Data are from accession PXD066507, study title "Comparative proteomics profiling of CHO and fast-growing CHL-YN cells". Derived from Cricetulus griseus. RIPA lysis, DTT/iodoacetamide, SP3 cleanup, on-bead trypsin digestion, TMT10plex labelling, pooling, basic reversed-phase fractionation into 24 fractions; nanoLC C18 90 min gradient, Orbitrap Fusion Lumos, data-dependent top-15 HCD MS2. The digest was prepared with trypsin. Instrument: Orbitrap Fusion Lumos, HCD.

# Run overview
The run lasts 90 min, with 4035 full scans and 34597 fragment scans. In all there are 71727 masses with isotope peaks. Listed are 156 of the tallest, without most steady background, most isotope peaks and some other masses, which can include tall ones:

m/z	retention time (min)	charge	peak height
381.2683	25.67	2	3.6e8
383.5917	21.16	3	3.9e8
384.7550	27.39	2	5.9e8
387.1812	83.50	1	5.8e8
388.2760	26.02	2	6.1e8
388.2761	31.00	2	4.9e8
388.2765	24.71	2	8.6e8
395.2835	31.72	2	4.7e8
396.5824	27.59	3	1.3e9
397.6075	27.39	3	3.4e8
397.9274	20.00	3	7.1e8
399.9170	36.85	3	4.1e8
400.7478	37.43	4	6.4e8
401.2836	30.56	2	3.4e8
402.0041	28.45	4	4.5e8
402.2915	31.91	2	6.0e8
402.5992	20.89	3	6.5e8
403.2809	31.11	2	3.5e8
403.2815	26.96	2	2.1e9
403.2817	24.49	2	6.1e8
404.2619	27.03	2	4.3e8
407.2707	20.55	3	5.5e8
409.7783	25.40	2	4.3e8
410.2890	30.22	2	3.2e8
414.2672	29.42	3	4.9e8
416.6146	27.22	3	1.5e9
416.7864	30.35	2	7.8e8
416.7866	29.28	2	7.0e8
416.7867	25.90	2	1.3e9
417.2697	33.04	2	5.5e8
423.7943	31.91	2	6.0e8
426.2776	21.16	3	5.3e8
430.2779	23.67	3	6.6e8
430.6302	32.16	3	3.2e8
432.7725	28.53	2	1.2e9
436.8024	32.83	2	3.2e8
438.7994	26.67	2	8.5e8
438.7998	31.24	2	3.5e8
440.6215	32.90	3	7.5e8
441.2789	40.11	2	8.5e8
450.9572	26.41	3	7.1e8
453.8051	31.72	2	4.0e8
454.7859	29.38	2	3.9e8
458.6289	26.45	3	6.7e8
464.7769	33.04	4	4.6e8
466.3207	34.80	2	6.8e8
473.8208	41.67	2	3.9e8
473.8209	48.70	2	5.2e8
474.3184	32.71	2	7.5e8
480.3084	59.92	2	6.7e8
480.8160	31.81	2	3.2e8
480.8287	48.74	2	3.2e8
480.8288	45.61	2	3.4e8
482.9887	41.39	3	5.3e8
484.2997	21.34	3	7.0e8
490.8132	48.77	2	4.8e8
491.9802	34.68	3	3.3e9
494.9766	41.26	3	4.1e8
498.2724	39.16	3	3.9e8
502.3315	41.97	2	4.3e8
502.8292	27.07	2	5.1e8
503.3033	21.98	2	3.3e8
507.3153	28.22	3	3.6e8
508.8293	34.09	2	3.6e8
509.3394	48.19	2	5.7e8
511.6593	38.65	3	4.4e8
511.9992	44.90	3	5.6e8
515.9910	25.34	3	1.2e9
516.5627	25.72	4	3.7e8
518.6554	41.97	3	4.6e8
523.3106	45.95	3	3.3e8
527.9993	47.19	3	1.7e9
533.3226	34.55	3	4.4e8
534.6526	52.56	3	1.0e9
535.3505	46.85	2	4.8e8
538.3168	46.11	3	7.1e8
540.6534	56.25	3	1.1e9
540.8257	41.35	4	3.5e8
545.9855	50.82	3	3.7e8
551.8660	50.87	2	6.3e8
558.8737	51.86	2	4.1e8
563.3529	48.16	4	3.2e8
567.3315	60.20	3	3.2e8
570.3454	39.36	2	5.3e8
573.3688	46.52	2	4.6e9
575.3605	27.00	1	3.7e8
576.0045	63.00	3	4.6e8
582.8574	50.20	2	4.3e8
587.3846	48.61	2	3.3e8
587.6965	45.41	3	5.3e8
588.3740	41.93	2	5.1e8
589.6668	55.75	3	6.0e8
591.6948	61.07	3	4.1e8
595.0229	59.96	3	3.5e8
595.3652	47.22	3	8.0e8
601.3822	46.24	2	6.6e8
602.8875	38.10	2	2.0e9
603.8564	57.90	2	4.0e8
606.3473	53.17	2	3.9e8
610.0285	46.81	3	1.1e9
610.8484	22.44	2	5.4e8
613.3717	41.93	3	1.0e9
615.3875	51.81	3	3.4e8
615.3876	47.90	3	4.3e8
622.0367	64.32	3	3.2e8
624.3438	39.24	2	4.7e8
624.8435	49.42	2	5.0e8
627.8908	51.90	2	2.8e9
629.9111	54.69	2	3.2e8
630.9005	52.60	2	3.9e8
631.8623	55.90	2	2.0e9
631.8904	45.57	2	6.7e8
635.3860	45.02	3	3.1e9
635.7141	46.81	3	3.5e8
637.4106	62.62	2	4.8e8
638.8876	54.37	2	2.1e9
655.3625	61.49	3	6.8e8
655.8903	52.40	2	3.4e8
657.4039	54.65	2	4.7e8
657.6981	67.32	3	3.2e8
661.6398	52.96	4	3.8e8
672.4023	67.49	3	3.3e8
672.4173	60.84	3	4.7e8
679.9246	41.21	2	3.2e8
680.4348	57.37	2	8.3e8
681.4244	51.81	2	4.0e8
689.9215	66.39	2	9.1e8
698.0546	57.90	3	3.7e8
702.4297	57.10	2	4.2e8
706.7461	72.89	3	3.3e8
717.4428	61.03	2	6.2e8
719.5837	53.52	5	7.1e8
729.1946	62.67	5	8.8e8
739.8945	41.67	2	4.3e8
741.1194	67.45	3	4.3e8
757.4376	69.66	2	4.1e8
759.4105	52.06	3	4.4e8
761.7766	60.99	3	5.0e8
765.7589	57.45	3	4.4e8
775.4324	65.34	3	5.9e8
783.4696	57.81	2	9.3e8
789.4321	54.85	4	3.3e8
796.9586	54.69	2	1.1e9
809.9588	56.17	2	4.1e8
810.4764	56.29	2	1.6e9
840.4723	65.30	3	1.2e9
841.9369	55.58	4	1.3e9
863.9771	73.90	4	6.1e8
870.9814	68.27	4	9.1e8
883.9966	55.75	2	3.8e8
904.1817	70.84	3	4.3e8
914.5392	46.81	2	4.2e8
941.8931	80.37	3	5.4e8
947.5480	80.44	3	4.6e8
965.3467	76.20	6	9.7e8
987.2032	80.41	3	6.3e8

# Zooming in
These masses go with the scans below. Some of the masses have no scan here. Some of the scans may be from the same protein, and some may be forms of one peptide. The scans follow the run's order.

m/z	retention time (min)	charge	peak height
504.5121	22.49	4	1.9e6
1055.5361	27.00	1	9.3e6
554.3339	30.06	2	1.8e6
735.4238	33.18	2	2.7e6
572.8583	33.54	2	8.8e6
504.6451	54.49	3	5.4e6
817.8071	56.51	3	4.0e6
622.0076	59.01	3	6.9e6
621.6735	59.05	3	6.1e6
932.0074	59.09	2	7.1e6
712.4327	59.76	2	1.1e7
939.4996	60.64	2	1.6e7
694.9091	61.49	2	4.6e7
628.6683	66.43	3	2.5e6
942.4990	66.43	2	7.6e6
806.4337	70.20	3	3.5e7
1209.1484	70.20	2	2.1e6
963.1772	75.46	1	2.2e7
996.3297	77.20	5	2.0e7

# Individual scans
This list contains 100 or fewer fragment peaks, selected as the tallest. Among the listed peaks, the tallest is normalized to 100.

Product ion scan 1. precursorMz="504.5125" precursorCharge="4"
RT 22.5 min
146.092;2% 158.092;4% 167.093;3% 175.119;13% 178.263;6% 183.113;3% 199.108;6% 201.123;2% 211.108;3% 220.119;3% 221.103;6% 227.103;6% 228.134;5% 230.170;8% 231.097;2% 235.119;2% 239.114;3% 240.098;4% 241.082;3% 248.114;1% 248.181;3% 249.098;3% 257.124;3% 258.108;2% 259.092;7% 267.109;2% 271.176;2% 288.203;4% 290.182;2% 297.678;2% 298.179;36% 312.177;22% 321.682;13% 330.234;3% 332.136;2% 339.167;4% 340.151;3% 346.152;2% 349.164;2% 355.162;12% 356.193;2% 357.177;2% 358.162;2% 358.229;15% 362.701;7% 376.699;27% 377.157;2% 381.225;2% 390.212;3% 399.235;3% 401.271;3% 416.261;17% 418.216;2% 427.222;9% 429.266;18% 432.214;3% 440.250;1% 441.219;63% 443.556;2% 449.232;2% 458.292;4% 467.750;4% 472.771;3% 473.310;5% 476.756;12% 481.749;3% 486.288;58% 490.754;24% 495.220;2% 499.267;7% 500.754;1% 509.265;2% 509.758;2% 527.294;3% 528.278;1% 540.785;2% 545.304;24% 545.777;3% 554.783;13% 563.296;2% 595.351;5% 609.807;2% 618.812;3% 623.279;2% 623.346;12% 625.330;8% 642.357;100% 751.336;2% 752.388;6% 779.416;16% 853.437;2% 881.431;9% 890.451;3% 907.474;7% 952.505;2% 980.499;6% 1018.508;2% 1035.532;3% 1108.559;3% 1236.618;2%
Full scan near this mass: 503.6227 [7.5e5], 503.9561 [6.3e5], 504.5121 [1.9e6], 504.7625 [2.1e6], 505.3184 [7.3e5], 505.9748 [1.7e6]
Peak labels: y5 (642.357) | b6^2 (441.219) | b3 (486.288) | b5^2 (376.699) | b7^2 (490.754) | y4 (545.304) | b4^2 (312.177) | b2 (429.266) | y3 (416.261) | y6 (779.416) | b1 (358.229) | y1 (175.119) | b8^2 (554.783) | y5^2 (321.682) | b4 (623.346) | int(PEQ) (355.162) | b6 (881.431) | y5-17 (625.330) | whole tag (230.170) | int(EE) (259.092) | y7 (907.474) | b5 (752.388) | int(PE) (227.103) | b7 (980.499) | int(PE-28) (199.108) | a4 (595.351) | int(VQ) (228.134) | y2 (288.203) | int(EQ-18) (240.098) | y1-17 (158.092) | a3 (458.292) | int(EVQ-18) (339.167) | int(HE-28) (239.114) | y8 (1035.532) | b6-18^2 (432.214) | a2 (401.271) | a1 (330.234) | b8 (1108.559) | b9^2 (618.812) | y7-17 (890.451) | b8-18^2 (545.777) | b7-18^2 (481.749) | int(EE-18) (241.082) | y3-17 (399.235) | int(QQ) (257.124) | y4-18 (527.294) | y6^2 (390.212) | int(EEV-18) (340.151) | int(HE-18) (249.098) | y2-17 (271.176) | int(HE) (267.109) | y8-18^2 (509.265) | y8-17 (1018.508) | a7 (952.505) | y8-17^2 (509.758) | int(EEV) (358.162) | a6 (853.437) | int(EE-28) (231.097) | int(HP) (235.119) | b9 (1236.618) | int(VQQ) (356.193) | int(EQ) (258.108) | int(HEEV) (495.220) | b9-18^2 (609.807) | int(EVQ) (357.177) | y4-17 (528.278)
ID: [TMT6plex]-QAGHEEVQQHPEQLR [near certain, 99%]

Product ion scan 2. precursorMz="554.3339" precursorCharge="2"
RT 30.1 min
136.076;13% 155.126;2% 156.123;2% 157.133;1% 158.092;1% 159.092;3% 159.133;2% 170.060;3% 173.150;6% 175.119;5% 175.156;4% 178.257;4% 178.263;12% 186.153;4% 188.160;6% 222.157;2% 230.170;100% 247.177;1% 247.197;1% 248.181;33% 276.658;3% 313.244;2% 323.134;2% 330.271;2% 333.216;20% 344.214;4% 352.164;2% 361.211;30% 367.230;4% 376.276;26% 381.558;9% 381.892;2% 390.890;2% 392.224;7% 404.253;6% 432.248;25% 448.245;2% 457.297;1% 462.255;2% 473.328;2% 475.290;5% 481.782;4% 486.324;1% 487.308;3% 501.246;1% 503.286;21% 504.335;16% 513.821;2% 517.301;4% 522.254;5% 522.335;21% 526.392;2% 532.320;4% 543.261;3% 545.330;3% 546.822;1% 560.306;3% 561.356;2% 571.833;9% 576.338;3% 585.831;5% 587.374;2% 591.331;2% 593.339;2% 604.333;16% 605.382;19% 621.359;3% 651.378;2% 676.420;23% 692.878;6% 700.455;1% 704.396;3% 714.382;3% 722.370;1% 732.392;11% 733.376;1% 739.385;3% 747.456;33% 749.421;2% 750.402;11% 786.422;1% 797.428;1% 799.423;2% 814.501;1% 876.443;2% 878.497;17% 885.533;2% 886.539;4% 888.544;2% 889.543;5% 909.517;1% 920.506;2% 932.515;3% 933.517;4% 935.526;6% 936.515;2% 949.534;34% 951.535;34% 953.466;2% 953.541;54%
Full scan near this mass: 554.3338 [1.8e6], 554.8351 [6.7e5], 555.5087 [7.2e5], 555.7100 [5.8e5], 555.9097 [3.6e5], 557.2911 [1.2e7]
Peak labels: whole tag (230.170) | y6 (747.456) | b1 (361.211) | y1 (376.276) | a1 (333.216) | y3 (504.335) | b4 (604.333) | b6 (732.392) | prec-18^2 (545.330) | y3-17 (487.308) | a4 (576.338) | b6-18 (714.382) | a6 (704.396) | y4 (561.356) | b2 (448.245) | y3-18 (486.324)
ID: [TMT6plex]-MSVGAGK[TMT6plex] [very likely, 90%]

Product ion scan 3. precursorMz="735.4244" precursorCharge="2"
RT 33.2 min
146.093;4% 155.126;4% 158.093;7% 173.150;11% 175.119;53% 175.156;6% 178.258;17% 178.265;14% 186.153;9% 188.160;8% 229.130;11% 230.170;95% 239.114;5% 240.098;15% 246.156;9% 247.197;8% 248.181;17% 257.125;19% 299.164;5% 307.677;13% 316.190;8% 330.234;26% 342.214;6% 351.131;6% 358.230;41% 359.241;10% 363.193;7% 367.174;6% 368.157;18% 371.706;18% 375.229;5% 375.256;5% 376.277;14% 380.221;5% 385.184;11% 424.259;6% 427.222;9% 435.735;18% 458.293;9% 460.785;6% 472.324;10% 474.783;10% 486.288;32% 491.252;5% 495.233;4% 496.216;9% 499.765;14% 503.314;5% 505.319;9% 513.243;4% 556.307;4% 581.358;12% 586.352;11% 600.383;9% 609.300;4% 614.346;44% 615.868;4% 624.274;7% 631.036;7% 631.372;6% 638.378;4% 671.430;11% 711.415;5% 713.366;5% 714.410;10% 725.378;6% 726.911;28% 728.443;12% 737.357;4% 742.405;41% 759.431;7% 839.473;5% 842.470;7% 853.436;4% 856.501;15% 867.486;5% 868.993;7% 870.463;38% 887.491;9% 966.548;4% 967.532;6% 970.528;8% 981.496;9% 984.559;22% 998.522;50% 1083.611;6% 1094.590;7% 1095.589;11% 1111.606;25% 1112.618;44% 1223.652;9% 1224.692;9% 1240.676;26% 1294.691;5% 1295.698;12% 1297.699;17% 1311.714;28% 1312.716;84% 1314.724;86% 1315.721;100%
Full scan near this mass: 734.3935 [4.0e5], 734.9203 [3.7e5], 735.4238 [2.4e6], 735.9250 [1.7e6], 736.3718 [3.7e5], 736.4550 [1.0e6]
Peak labels: whole tag (230.170) | y1 (175.119) | b6 (998.522) | b3 (614.346) | y9 (1112.618) | b4 (742.405) | b1 (358.230) | b5 (870.463) | b2 (486.288) | prec-17^2 (726.911) | a1 (330.234) | b7 (1111.606) | y8 (984.559) | y7 (856.501) | y6 (728.443) | a3 (586.352) | int(QQQ) (385.184) | y2-17 (229.130) | y9-17 (1095.589) | y4 (472.324) | y3 (359.241) | a4 (714.410) | b8 (1224.692) | b6-17 (981.496) | y5 (600.383) | a2 (458.293) | y2 (246.156) | a6 (970.528) | b7-17 (1094.590) | a5 (842.470) | y1-17 (158.093) | y3-17 (342.214) | y8-17 (967.532) | a7 (1083.611) | b4-17 (725.378) | y7-17 (839.473) | y6-17 (711.415) | int(QQQQ) (513.243) | b5-17 (853.436)
ID: [TMT6plex]-QQQQQQLLAR [near certain, 99%]

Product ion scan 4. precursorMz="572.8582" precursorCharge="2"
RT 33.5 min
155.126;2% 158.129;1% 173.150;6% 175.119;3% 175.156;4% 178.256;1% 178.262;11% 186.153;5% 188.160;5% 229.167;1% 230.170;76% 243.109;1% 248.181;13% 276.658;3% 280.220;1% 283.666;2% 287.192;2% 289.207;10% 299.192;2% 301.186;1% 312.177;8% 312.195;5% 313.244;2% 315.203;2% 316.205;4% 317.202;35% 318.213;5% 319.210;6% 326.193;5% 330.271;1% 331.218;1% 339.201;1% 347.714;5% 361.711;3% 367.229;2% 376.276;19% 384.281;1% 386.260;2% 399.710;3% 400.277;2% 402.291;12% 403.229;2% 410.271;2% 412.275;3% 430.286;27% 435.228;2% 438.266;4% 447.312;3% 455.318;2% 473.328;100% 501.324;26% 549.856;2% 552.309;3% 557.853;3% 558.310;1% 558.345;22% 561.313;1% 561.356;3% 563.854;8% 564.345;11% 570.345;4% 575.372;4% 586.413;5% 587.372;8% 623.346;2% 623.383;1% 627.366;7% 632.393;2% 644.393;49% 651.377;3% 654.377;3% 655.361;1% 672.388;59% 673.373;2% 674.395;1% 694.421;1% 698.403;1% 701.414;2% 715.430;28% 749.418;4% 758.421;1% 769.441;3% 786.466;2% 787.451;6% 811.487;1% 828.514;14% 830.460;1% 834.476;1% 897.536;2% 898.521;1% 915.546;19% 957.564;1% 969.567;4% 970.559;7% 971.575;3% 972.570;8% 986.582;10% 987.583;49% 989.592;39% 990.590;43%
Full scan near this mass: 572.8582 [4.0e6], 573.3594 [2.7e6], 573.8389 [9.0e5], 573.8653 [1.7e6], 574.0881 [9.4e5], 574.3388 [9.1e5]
Peak labels: y2 (473.328) | whole tag (230.170) | b5 (672.388) | y4 (644.393) | b1 (317.202) | y5 (715.430) | b2 (430.286) | b3 (501.324) | b4 (558.345) | y1 (376.276) | y6 (828.514) | a2 (402.291) | prec-17^2 (564.345) | a1 (289.207) | prec-18^2 (563.854) | y3 (587.372) | y4-17 (627.366) | y3-17 (570.345) | b6 (769.441) | b2-18 (412.275) | b5-18 (654.377) | y2-18 (455.318) | y6-17 (811.487) | b5-17 (655.361) | y5-17 (698.403) | int(AGN) (243.109)
ID: [TMT6plex]-SLAGNPK[TMT6plex] [near certain, 99%]

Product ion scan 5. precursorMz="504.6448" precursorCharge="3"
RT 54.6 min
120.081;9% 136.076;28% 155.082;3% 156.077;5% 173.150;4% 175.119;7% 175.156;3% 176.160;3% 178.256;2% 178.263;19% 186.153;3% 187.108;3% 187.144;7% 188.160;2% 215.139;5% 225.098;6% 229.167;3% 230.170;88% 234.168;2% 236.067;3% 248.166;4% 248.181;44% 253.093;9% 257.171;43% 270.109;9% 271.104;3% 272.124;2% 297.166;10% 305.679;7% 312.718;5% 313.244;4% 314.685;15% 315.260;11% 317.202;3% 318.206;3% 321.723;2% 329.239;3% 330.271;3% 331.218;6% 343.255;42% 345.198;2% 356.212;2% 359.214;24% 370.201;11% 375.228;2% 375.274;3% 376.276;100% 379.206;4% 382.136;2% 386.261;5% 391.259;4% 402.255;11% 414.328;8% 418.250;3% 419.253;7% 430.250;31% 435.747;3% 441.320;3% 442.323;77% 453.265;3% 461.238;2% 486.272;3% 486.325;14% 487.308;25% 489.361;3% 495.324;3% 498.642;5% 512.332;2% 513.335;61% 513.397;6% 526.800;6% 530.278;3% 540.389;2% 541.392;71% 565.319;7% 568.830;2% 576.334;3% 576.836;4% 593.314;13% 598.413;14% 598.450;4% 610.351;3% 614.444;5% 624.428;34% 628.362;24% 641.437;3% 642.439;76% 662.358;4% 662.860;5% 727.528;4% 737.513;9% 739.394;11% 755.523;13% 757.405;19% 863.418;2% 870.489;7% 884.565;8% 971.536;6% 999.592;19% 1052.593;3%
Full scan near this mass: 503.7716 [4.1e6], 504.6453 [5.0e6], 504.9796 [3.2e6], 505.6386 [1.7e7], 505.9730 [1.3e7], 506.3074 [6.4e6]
Peak labels: y1 (376.276) | whole tag (230.170) | b2 (442.323) | b4 (642.439) | b3 (541.392) | y2 (513.335) | y2^2 (257.171) | b1 (343.255) | b4-18 (624.428) | y3 (628.362) | y4 (757.405) | b7 (999.592) | y3^2 (314.685) | b5 (755.523) | a1 (315.260) | y4-18 (739.394) | y4-18^2 (370.201) | int(DH) (253.093) | b5-18 (737.513) | a2 (414.328) | b6 (884.565) | y5 (870.489) | y3-18^2 (305.679) | int(TL-28) (187.144) | a3 (513.397) | y7-18^2 (526.800) | int(DH-28) (225.098) | y6 (971.536) | a4 (614.444) | int(TL) (215.139) | prec-18^3 (498.642) | y8-18^2 iso1 (576.836) | a5 (727.528) | y4^2 (379.206) | y6^2 (486.272) | y8-18^2 (576.334) | y7-18 (1052.593) | y3-18 (610.351) | y5^2 (435.747) | y2-18 (495.324) | b8^2 (568.830) | int(EDH) (382.136)
ID: [TMT6plex]-LVVTLEDHK[TMT6plex] [near certain, 99%]

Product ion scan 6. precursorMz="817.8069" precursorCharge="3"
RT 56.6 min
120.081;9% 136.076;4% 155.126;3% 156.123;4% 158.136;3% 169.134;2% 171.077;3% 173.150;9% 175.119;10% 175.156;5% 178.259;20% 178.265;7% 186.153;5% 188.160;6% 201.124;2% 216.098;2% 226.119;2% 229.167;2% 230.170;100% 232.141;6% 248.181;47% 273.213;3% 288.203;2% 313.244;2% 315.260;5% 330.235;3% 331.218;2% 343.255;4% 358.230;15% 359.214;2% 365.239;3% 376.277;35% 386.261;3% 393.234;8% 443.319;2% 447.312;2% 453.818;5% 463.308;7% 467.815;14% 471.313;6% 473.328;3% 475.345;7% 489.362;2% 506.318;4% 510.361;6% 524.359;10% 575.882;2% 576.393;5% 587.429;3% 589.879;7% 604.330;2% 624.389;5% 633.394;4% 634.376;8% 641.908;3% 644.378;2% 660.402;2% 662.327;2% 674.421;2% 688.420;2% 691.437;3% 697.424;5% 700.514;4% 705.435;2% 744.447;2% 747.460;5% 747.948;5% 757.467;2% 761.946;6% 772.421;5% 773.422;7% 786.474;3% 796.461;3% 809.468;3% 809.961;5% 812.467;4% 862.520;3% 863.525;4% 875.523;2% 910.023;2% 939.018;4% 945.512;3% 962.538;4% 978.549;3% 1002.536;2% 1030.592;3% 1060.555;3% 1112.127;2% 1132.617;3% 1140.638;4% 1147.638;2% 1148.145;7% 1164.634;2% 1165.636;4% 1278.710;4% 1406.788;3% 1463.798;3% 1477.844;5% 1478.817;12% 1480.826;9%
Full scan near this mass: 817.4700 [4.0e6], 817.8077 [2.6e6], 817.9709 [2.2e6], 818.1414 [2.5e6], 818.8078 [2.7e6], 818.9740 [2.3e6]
Peak labels: whole tag (230.170) | y1 (376.277) | b1 (393.234) | b3 (634.376) | y2 (463.308) | y3 (576.393) | b9^2 (809.961) | b4 (747.460) | b2 (506.318) | imm Y (136.076) | y6 (962.538) | b7 (1132.617) | a1 (365.239) | y6-17 (945.512) | y7^2 (660.402) | b5 (875.523) | y4 (705.435)
ID: [TMT6plex]-YLQLQQEK[TMT6plex]EQELSK[TMT6plex] [near certain, 99%]

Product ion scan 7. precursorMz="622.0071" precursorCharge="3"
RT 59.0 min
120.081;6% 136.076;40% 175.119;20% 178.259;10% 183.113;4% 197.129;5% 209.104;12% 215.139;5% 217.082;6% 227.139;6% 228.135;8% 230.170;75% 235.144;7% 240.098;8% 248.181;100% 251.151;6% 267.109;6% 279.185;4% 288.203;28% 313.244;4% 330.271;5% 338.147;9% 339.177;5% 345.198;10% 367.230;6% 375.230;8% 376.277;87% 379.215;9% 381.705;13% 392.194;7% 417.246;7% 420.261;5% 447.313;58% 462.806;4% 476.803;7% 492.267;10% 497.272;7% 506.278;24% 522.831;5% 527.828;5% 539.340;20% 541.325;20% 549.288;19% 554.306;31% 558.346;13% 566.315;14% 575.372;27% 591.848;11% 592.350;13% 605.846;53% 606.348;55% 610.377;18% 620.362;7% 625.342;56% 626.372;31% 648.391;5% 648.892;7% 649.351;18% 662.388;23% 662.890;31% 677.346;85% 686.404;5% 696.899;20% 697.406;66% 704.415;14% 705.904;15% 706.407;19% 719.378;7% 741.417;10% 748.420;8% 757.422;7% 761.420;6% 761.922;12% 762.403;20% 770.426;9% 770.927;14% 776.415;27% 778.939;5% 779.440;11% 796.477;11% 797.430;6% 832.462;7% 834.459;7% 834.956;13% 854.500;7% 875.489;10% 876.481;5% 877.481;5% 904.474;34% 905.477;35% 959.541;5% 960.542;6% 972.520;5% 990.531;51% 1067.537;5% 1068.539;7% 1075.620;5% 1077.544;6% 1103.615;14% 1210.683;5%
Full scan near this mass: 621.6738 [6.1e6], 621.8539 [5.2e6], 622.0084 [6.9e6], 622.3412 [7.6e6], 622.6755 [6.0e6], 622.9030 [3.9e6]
Peak labels: y1 (376.277) | b4 (677.346) | whole tag (230.170) | y4 (697.406) | imm Y (136.076) | b6 iso1 (905.477) | b6 (904.474) | y3 (626.372) | b5 (776.415) | y2 (539.340) | b3 (549.288) | y9-17^2 (649.351) | y5 (796.477) | b2 (492.267) | b1 (345.198) | a5 (748.420) | b7 iso1 (1068.539) | imm F (120.081) | y6 iso1 (960.542) | a6 iso1 (877.481) | a6 (876.481) | y6 (959.541) | b7 (1067.537)
ID: [TMT6plex]-DFGQVQYVASYK[TMT6plex] as its M+1 isotope [near certain, 99%]

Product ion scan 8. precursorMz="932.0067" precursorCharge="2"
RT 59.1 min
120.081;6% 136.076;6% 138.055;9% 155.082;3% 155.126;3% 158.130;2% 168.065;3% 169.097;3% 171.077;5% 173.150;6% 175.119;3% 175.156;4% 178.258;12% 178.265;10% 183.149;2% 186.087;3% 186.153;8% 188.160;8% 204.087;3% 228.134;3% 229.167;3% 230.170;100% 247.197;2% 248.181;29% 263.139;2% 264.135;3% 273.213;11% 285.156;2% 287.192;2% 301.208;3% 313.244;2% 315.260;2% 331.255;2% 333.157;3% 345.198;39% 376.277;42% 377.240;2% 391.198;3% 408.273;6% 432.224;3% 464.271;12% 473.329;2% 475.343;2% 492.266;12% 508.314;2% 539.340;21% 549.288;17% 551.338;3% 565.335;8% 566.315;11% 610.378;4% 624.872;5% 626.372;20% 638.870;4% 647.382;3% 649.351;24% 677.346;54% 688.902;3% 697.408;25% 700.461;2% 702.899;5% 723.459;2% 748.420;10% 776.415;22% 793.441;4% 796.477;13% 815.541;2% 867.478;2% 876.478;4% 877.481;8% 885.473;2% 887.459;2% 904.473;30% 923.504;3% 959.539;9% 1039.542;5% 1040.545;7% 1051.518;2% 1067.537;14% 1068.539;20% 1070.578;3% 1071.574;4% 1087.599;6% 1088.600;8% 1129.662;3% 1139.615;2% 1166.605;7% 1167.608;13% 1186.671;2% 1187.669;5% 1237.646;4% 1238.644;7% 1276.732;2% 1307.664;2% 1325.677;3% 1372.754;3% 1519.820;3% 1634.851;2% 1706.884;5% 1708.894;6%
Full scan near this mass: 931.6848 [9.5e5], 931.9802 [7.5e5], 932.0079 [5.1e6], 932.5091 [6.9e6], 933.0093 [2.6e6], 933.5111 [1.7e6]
Peak labels: whole tag (230.170) | b4 (677.346) | y1 (376.277) | b1 (345.198) | b6 (904.473) | y4 (697.408) | y9-17^2 (649.351) | b5 (776.415) | y2 (539.340) | y3 (626.372) | b3 (549.288) | b7 (1067.537) | y5 (796.477) | a2 (464.271) | b2 (492.266) | a5 (748.420) | y6 (959.539) | y7 iso1 (1088.600) | b8 (1166.605) | imm Y (136.076) | y7 (1087.599) | imm F (120.081) | a7 (1039.542) | a6 (876.478) | b9 (1237.646) | int(FGQ) (333.157) | int(GQ) (186.087) | int(VQY) (391.198) | int(QV) (228.134) | y7-17 (1070.578) | int(FGQV) (432.224) | y8 (1186.671) | int(YV) (263.139) | int(GQV) (285.156)
ID: [TMT6plex]-DFGQVQYVASYK[TMT6plex] [near certain, 99%]
Probable co-eluting peptide: [TMT6plex]-LK[TMT6plex]DAENFQYTSESTLAYK[TMT6plex], charge 3, m/z 932.51; its peaks: y3 (610.378) | y4 (723.459) | b3 (815.541) | b6 (1129.662) | b7 (1276.732)

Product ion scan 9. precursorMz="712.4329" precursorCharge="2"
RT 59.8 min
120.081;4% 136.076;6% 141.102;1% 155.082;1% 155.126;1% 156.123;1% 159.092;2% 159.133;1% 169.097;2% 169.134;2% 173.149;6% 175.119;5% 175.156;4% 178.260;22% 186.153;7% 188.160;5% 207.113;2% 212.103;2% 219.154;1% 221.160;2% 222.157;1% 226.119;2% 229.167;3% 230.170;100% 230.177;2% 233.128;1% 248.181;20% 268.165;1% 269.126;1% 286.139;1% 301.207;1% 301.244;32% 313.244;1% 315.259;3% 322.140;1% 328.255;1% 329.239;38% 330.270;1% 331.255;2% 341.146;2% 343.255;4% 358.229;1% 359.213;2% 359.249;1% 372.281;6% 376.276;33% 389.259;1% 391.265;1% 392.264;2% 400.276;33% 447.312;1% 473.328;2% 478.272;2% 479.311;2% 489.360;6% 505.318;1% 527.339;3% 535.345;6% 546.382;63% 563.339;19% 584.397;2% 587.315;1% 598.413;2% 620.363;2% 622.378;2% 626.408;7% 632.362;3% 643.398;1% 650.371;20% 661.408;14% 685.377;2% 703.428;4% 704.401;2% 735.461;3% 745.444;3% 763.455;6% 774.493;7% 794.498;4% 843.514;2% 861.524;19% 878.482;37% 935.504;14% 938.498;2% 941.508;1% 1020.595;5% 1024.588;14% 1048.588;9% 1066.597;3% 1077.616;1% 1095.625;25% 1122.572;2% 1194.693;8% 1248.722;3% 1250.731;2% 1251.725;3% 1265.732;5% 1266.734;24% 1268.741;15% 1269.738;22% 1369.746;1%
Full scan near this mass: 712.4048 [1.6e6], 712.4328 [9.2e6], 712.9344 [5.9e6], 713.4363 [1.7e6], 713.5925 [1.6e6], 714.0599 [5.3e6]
Peak labels: whole tag (230.170) | y3 (546.382) | b1 (329.239) | b6 (878.482) | y1 (376.276) | b2 (400.276) | a1 (301.244) | y8 (1095.625) | b4 (650.371) | y6 (861.524) | b3 (563.339) | y4 (661.408) | y7 (1024.588) | b7 (935.504) | b8 (1048.588) | y5 (774.493) | y2 (489.360) | b5 (763.455) | a3 (535.345) | imm Y (136.076) | a2 (372.281) | a8 (1020.595) | prec-18^2 (703.428) | b4-18 (632.362) | a5 (735.461) | b5-18 (745.444) | a4 (622.378) | y6-18 (843.514) | y4-18 (643.398) | y1-17 (359.249) | y8-18 (1077.616) | int(LDG) (286.139) | int(AYS) (322.140)
ID: [TMT6plex]-VAYSLDGLK[TMT6plex] [near certain, 99%]

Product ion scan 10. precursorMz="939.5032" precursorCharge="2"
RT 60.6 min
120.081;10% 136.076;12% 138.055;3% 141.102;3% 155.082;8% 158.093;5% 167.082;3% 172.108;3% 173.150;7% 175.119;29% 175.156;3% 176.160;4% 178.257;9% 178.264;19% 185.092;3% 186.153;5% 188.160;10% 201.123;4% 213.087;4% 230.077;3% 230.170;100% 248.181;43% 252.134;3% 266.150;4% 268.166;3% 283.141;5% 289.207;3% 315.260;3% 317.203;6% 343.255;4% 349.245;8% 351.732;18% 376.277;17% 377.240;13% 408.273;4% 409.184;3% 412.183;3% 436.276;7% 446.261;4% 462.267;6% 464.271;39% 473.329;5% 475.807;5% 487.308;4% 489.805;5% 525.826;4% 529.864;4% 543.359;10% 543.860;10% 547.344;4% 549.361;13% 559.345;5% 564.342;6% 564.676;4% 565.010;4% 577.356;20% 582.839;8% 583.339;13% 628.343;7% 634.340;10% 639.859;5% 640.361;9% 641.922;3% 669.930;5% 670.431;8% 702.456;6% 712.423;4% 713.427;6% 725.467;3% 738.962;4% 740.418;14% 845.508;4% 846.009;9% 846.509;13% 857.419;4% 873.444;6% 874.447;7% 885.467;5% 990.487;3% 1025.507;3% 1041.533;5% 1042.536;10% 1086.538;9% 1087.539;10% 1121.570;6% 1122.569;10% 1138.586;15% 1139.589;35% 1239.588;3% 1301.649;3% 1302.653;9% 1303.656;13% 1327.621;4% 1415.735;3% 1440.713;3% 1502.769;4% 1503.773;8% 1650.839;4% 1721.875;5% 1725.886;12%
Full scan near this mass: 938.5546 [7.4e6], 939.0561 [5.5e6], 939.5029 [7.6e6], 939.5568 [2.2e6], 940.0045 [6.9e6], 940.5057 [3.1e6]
Peak labels: whole tag (230.170) | b2 (464.271) | y1 (175.119) | b3 (577.356) | y11 (1138.586) | b4 (740.418) | b1 (377.240) | a3 (549.361) | imm Y (136.076) | imm F (120.081) | b12 (1503.773) | a1 (349.245) | a2 (436.276) | y4 (462.267) | y8 (873.444) | b3-18 (559.345) | int(PGQ) (283.141) | y10 (1041.533) | y1-17 (158.093) | b2-18 (446.261) | a4 (712.423) | int(PPA) (266.150) | int(PGQE) (412.183) | y12 (1301.649)
ID: [TMT6plex]-FSIYPPAPGQESSLR [near certain, 99%]

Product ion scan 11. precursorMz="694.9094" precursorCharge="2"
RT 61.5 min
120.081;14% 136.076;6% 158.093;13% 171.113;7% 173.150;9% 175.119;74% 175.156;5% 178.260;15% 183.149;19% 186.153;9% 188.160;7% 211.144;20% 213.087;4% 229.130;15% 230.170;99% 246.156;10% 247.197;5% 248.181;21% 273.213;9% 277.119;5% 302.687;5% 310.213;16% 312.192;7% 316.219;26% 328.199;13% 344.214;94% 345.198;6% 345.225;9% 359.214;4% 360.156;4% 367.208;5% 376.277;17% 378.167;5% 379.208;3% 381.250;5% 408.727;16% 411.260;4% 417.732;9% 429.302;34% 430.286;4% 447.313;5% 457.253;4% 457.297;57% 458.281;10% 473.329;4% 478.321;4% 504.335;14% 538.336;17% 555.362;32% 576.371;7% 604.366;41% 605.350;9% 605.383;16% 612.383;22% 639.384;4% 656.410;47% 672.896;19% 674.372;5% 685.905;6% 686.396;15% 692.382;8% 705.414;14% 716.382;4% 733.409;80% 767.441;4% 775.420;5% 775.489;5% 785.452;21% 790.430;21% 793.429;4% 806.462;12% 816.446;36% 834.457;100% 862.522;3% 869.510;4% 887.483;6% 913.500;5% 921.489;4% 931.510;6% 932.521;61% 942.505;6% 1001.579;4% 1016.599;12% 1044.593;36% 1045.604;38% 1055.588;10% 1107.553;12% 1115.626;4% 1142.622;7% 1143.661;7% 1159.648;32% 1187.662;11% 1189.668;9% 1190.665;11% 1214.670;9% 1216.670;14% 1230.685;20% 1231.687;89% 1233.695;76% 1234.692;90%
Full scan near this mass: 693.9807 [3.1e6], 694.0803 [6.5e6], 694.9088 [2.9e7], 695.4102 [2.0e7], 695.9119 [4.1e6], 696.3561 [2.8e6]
Peak labels: b5 (834.457) | whole tag (230.170) | b1 (344.214) | b4 (733.409) | y1 (175.119) | y8 (932.521) | b2 (457.297) | y6 (656.410) | b3 (604.366) | y9 (1045.604) | b5-18 (816.446) | b7 (1044.593) | a2 (429.302) | y5 (555.362) | a1 (316.219) | y7 (785.452) | int(PI) (211.144) | int(PI-28) (183.149) | y5-17 (538.336) | int(PIV) (310.213) | prec-17^2 (686.396) | y2-17 (229.130) | imm F (120.081) | a4 (705.414) | y1-17 (158.093) | y3-17 (328.199) | a5 (806.462) | a7 (1016.599) | y2 (246.156) | y3 (345.225) | b8 (1143.661) | a3 (576.371) | int(VA) (171.113) | int(TPI) (312.192) | prec-18^2 (685.905) | b6 (931.510) | int(PIVA) (381.250) | b6-18 (913.500) | int(FE) (277.119) | int(FET) (378.167) | y7-18 (767.441) | int(TPIV) (411.260) | y6-17 (639.384) | b4-17 (716.382) | int(FET-18) (360.156)
ID: [TMT6plex]-NIFETPIVAR [near certain, 99%]

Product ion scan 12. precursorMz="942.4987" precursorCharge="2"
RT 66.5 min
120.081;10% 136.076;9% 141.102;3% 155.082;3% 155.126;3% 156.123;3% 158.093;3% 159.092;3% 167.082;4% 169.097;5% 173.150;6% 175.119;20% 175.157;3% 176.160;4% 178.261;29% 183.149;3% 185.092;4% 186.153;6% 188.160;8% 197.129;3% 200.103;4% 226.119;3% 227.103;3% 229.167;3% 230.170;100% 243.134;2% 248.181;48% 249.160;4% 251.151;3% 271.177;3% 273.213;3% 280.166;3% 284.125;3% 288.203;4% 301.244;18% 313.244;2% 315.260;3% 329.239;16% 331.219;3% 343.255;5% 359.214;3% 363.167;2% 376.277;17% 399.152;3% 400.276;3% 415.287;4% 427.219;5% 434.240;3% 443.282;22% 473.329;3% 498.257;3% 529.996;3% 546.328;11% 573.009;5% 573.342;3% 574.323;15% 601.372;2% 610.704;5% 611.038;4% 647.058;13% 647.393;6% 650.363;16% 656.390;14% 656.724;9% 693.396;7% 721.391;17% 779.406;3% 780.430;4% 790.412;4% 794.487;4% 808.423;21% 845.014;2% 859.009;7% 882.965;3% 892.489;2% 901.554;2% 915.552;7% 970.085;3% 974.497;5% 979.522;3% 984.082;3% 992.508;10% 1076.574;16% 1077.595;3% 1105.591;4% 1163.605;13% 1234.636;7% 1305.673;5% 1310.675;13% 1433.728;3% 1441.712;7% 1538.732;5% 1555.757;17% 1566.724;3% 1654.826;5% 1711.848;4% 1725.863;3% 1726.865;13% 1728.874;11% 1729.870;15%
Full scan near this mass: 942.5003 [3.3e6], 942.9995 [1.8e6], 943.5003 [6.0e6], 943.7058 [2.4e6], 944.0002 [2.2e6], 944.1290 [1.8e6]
Peak labels: whole tag (230.170) | b2 (443.282) | b5 (808.423) | y1 (175.119) | a1 (301.244) | y13 (1555.757) | b4 (721.391) | y5 (650.363) | y9 (1076.574) | b1 (329.239) | b3 (574.323) | y10 (1163.605) | y11 (1310.675) | a3 (546.328) | b7 (992.508) | imm F (120.081) | imm Y (136.076) | y12 (1441.712) | b9 (1234.636) | a4 (693.396) | int(PSLE) (427.219) | b7-18 (974.497) | y13-17 (1538.732) | b10 (1305.673) | a2 (415.287) | b8 (1105.591) | y2 (288.203) | b5-18 (790.412) | a5 (780.430) | a8 (1077.595) | y2-17 (271.177) | y1-17 (158.093) | y3-17 (434.240) | int(PSLEA) (498.257) | b11 (1433.728) | y6 (779.406) | y8 (979.522) | y7 (892.489) | int(AQY) (363.167)
ID: [TMT6plex]-VNMFSPSLEAQYIR [near certain, 99%]

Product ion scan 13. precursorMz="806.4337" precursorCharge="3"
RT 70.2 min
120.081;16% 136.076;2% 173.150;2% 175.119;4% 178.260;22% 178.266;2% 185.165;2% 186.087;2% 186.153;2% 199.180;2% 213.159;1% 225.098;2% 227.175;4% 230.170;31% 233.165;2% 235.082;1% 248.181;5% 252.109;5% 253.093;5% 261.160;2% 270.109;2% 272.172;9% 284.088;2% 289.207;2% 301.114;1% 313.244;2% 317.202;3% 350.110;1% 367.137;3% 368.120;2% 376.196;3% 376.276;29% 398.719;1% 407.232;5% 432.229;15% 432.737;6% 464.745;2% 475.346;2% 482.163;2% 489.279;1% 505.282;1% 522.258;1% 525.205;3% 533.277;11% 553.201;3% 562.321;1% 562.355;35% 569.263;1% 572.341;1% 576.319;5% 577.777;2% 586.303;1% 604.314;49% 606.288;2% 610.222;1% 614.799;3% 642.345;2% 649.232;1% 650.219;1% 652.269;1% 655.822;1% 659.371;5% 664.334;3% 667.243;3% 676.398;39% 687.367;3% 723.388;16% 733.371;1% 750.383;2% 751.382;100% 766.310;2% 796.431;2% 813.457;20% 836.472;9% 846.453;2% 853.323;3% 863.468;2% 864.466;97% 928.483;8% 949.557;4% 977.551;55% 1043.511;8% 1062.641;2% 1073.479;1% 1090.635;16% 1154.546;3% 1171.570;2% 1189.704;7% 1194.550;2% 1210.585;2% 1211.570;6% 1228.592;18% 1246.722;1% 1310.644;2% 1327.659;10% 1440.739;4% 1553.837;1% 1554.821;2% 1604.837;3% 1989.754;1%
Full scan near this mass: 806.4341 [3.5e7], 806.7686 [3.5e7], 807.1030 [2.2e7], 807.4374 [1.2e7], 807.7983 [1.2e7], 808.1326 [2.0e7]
Peak labels: b5 (751.382) | b6 (864.466) | b7 (977.551) | b4 (604.314) | y3 (676.398) | y2 (562.355) | whole tag (230.170) | y1 (376.276) | y4 (813.457) | y8 (1228.592) | imm F (120.081) | b8 (1090.635) | a5 (723.388) | b2 (432.229) | b3 (533.277) | y9 (1327.659) | a6 (836.472) | y6 (1043.511) | y5 (928.483) | b9 (1189.704) | y8-17 (1211.570) | y4^2 (407.232) | y3-17 (659.371) | int(HN) (252.109) | a4 (576.319) | int(DH) (253.093) | int(LL) (227.175) | y10 (1440.739) | a7 (949.557) | y8^2 (614.799) | y9^2 (664.334) | y7-17 (1154.546) | b13 (1604.837) | b1 (317.202) | int(DHN) (367.137) | int(LL-28) (199.180) | int(DDHN) (482.163) | y7-17^2 (577.777) | y8-17^2 (606.288) | int(DDH) (368.120) | int(DH-28) (225.098) | int(GQ) (186.087) | int(FL) (261.160) | int(LV-28) (185.165) | int(FL-28) (233.165) | y7 (1171.570) | b6-18 (846.453) | a1 (289.207) | a8 (1062.641) | y5^2 (464.745) | y4-17 (796.431) | y9-17 (1310.644) | y8-18 (1210.585) | y4-17^2 (398.719) | int(LV) (213.159) | b10 (1246.722) | int(GQD) (301.114) | y6^2 (522.258) | a3 (505.282) | y9-17^2 (655.822) | b5-18 (733.371) | y11 (1553.837) | b4-18 (586.303)
ID: [TMT6plex]-SDTAFLLLVGQDDHNWK[TMT6plex] [near certain, 99%]

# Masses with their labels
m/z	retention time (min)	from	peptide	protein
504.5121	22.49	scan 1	[TMT6plex]-QAGHEEVQQHPEQLR	Golim4
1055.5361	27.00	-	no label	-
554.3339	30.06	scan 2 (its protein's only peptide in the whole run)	[TMT6plex]-MSVGAGK[TMT6plex]	Melanin-concentrating hormone receptor 1 (A0A9J7FHJ7) (rests on one peptide)
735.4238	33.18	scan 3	[TMT6plex]-QQQQQQLLAR	Golim4
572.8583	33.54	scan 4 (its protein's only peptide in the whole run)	[TMT6plex]-SLAGNPK[TMT6plex]	Sh3bgrl3 (rests on one peptide)
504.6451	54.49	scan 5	[TMT6plex]-LVVTLEDHK[TMT6plex]	Golim4
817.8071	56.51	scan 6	[TMT6plex]-YLQLQQEK[TMT6plex]EQELSK[TMT6plex]	Golim4
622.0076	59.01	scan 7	[TMT6plex]-DFGQVQYVASYK[TMT6plex] as its M+1 isotope	Mfge8
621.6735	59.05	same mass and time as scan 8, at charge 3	[TMT6plex]-DFGQVQYVASYK[TMT6plex]	Mfge8
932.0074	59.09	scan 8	[TMT6plex]-DFGQVQYVASYK[TMT6plex]	Mfge8
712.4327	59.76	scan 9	[TMT6plex]-VAYSLDGLK[TMT6plex]	Mfge8
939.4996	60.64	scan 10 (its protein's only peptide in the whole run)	[TMT6plex]-FSIYPPAPGQESSLR	Mrps11 (rests on one peptide)
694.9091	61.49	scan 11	[TMT6plex]-NIFETPIVAR	Mfge8
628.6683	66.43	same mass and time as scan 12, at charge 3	[TMT6plex]-VNMFSPSLEAQYIR	Mfge8
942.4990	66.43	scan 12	[TMT6plex]-VNMFSPSLEAQYIR	Mfge8
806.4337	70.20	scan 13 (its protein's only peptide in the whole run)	[TMT6plex]-SDTAFLLLVGQDDHNWK[TMT6plex]	Acyl-coenzyme A thioesterase 1 (A0A8C2LJS3) (rests on one peptide)
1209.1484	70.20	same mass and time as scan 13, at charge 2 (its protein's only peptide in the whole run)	[TMT6plex]-SDTAFLLLVGQDDHNWK[TMT6plex]	Acyl-coenzyme A thioesterase 1 (A0A8C2LJS3) (rests on one peptide)
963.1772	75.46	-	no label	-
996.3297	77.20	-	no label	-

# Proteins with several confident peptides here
- Scans 1, 3, 5 and 6: 4 peptides of Golgi integral membrane protein 4 (Golim4, G3HQ97). These scans cover residues 157-170, 213-221, 441-450 and 457-471 of its 687 residues.
- Scans 7, 8, 9, 11 and 12: 4 peptides of Lactadherin isoform X5 (Mfge8, A0A9J7JJT4). These scans cover residues 264-272, 298-311, 414-425 and 459-468 of its 490 residues.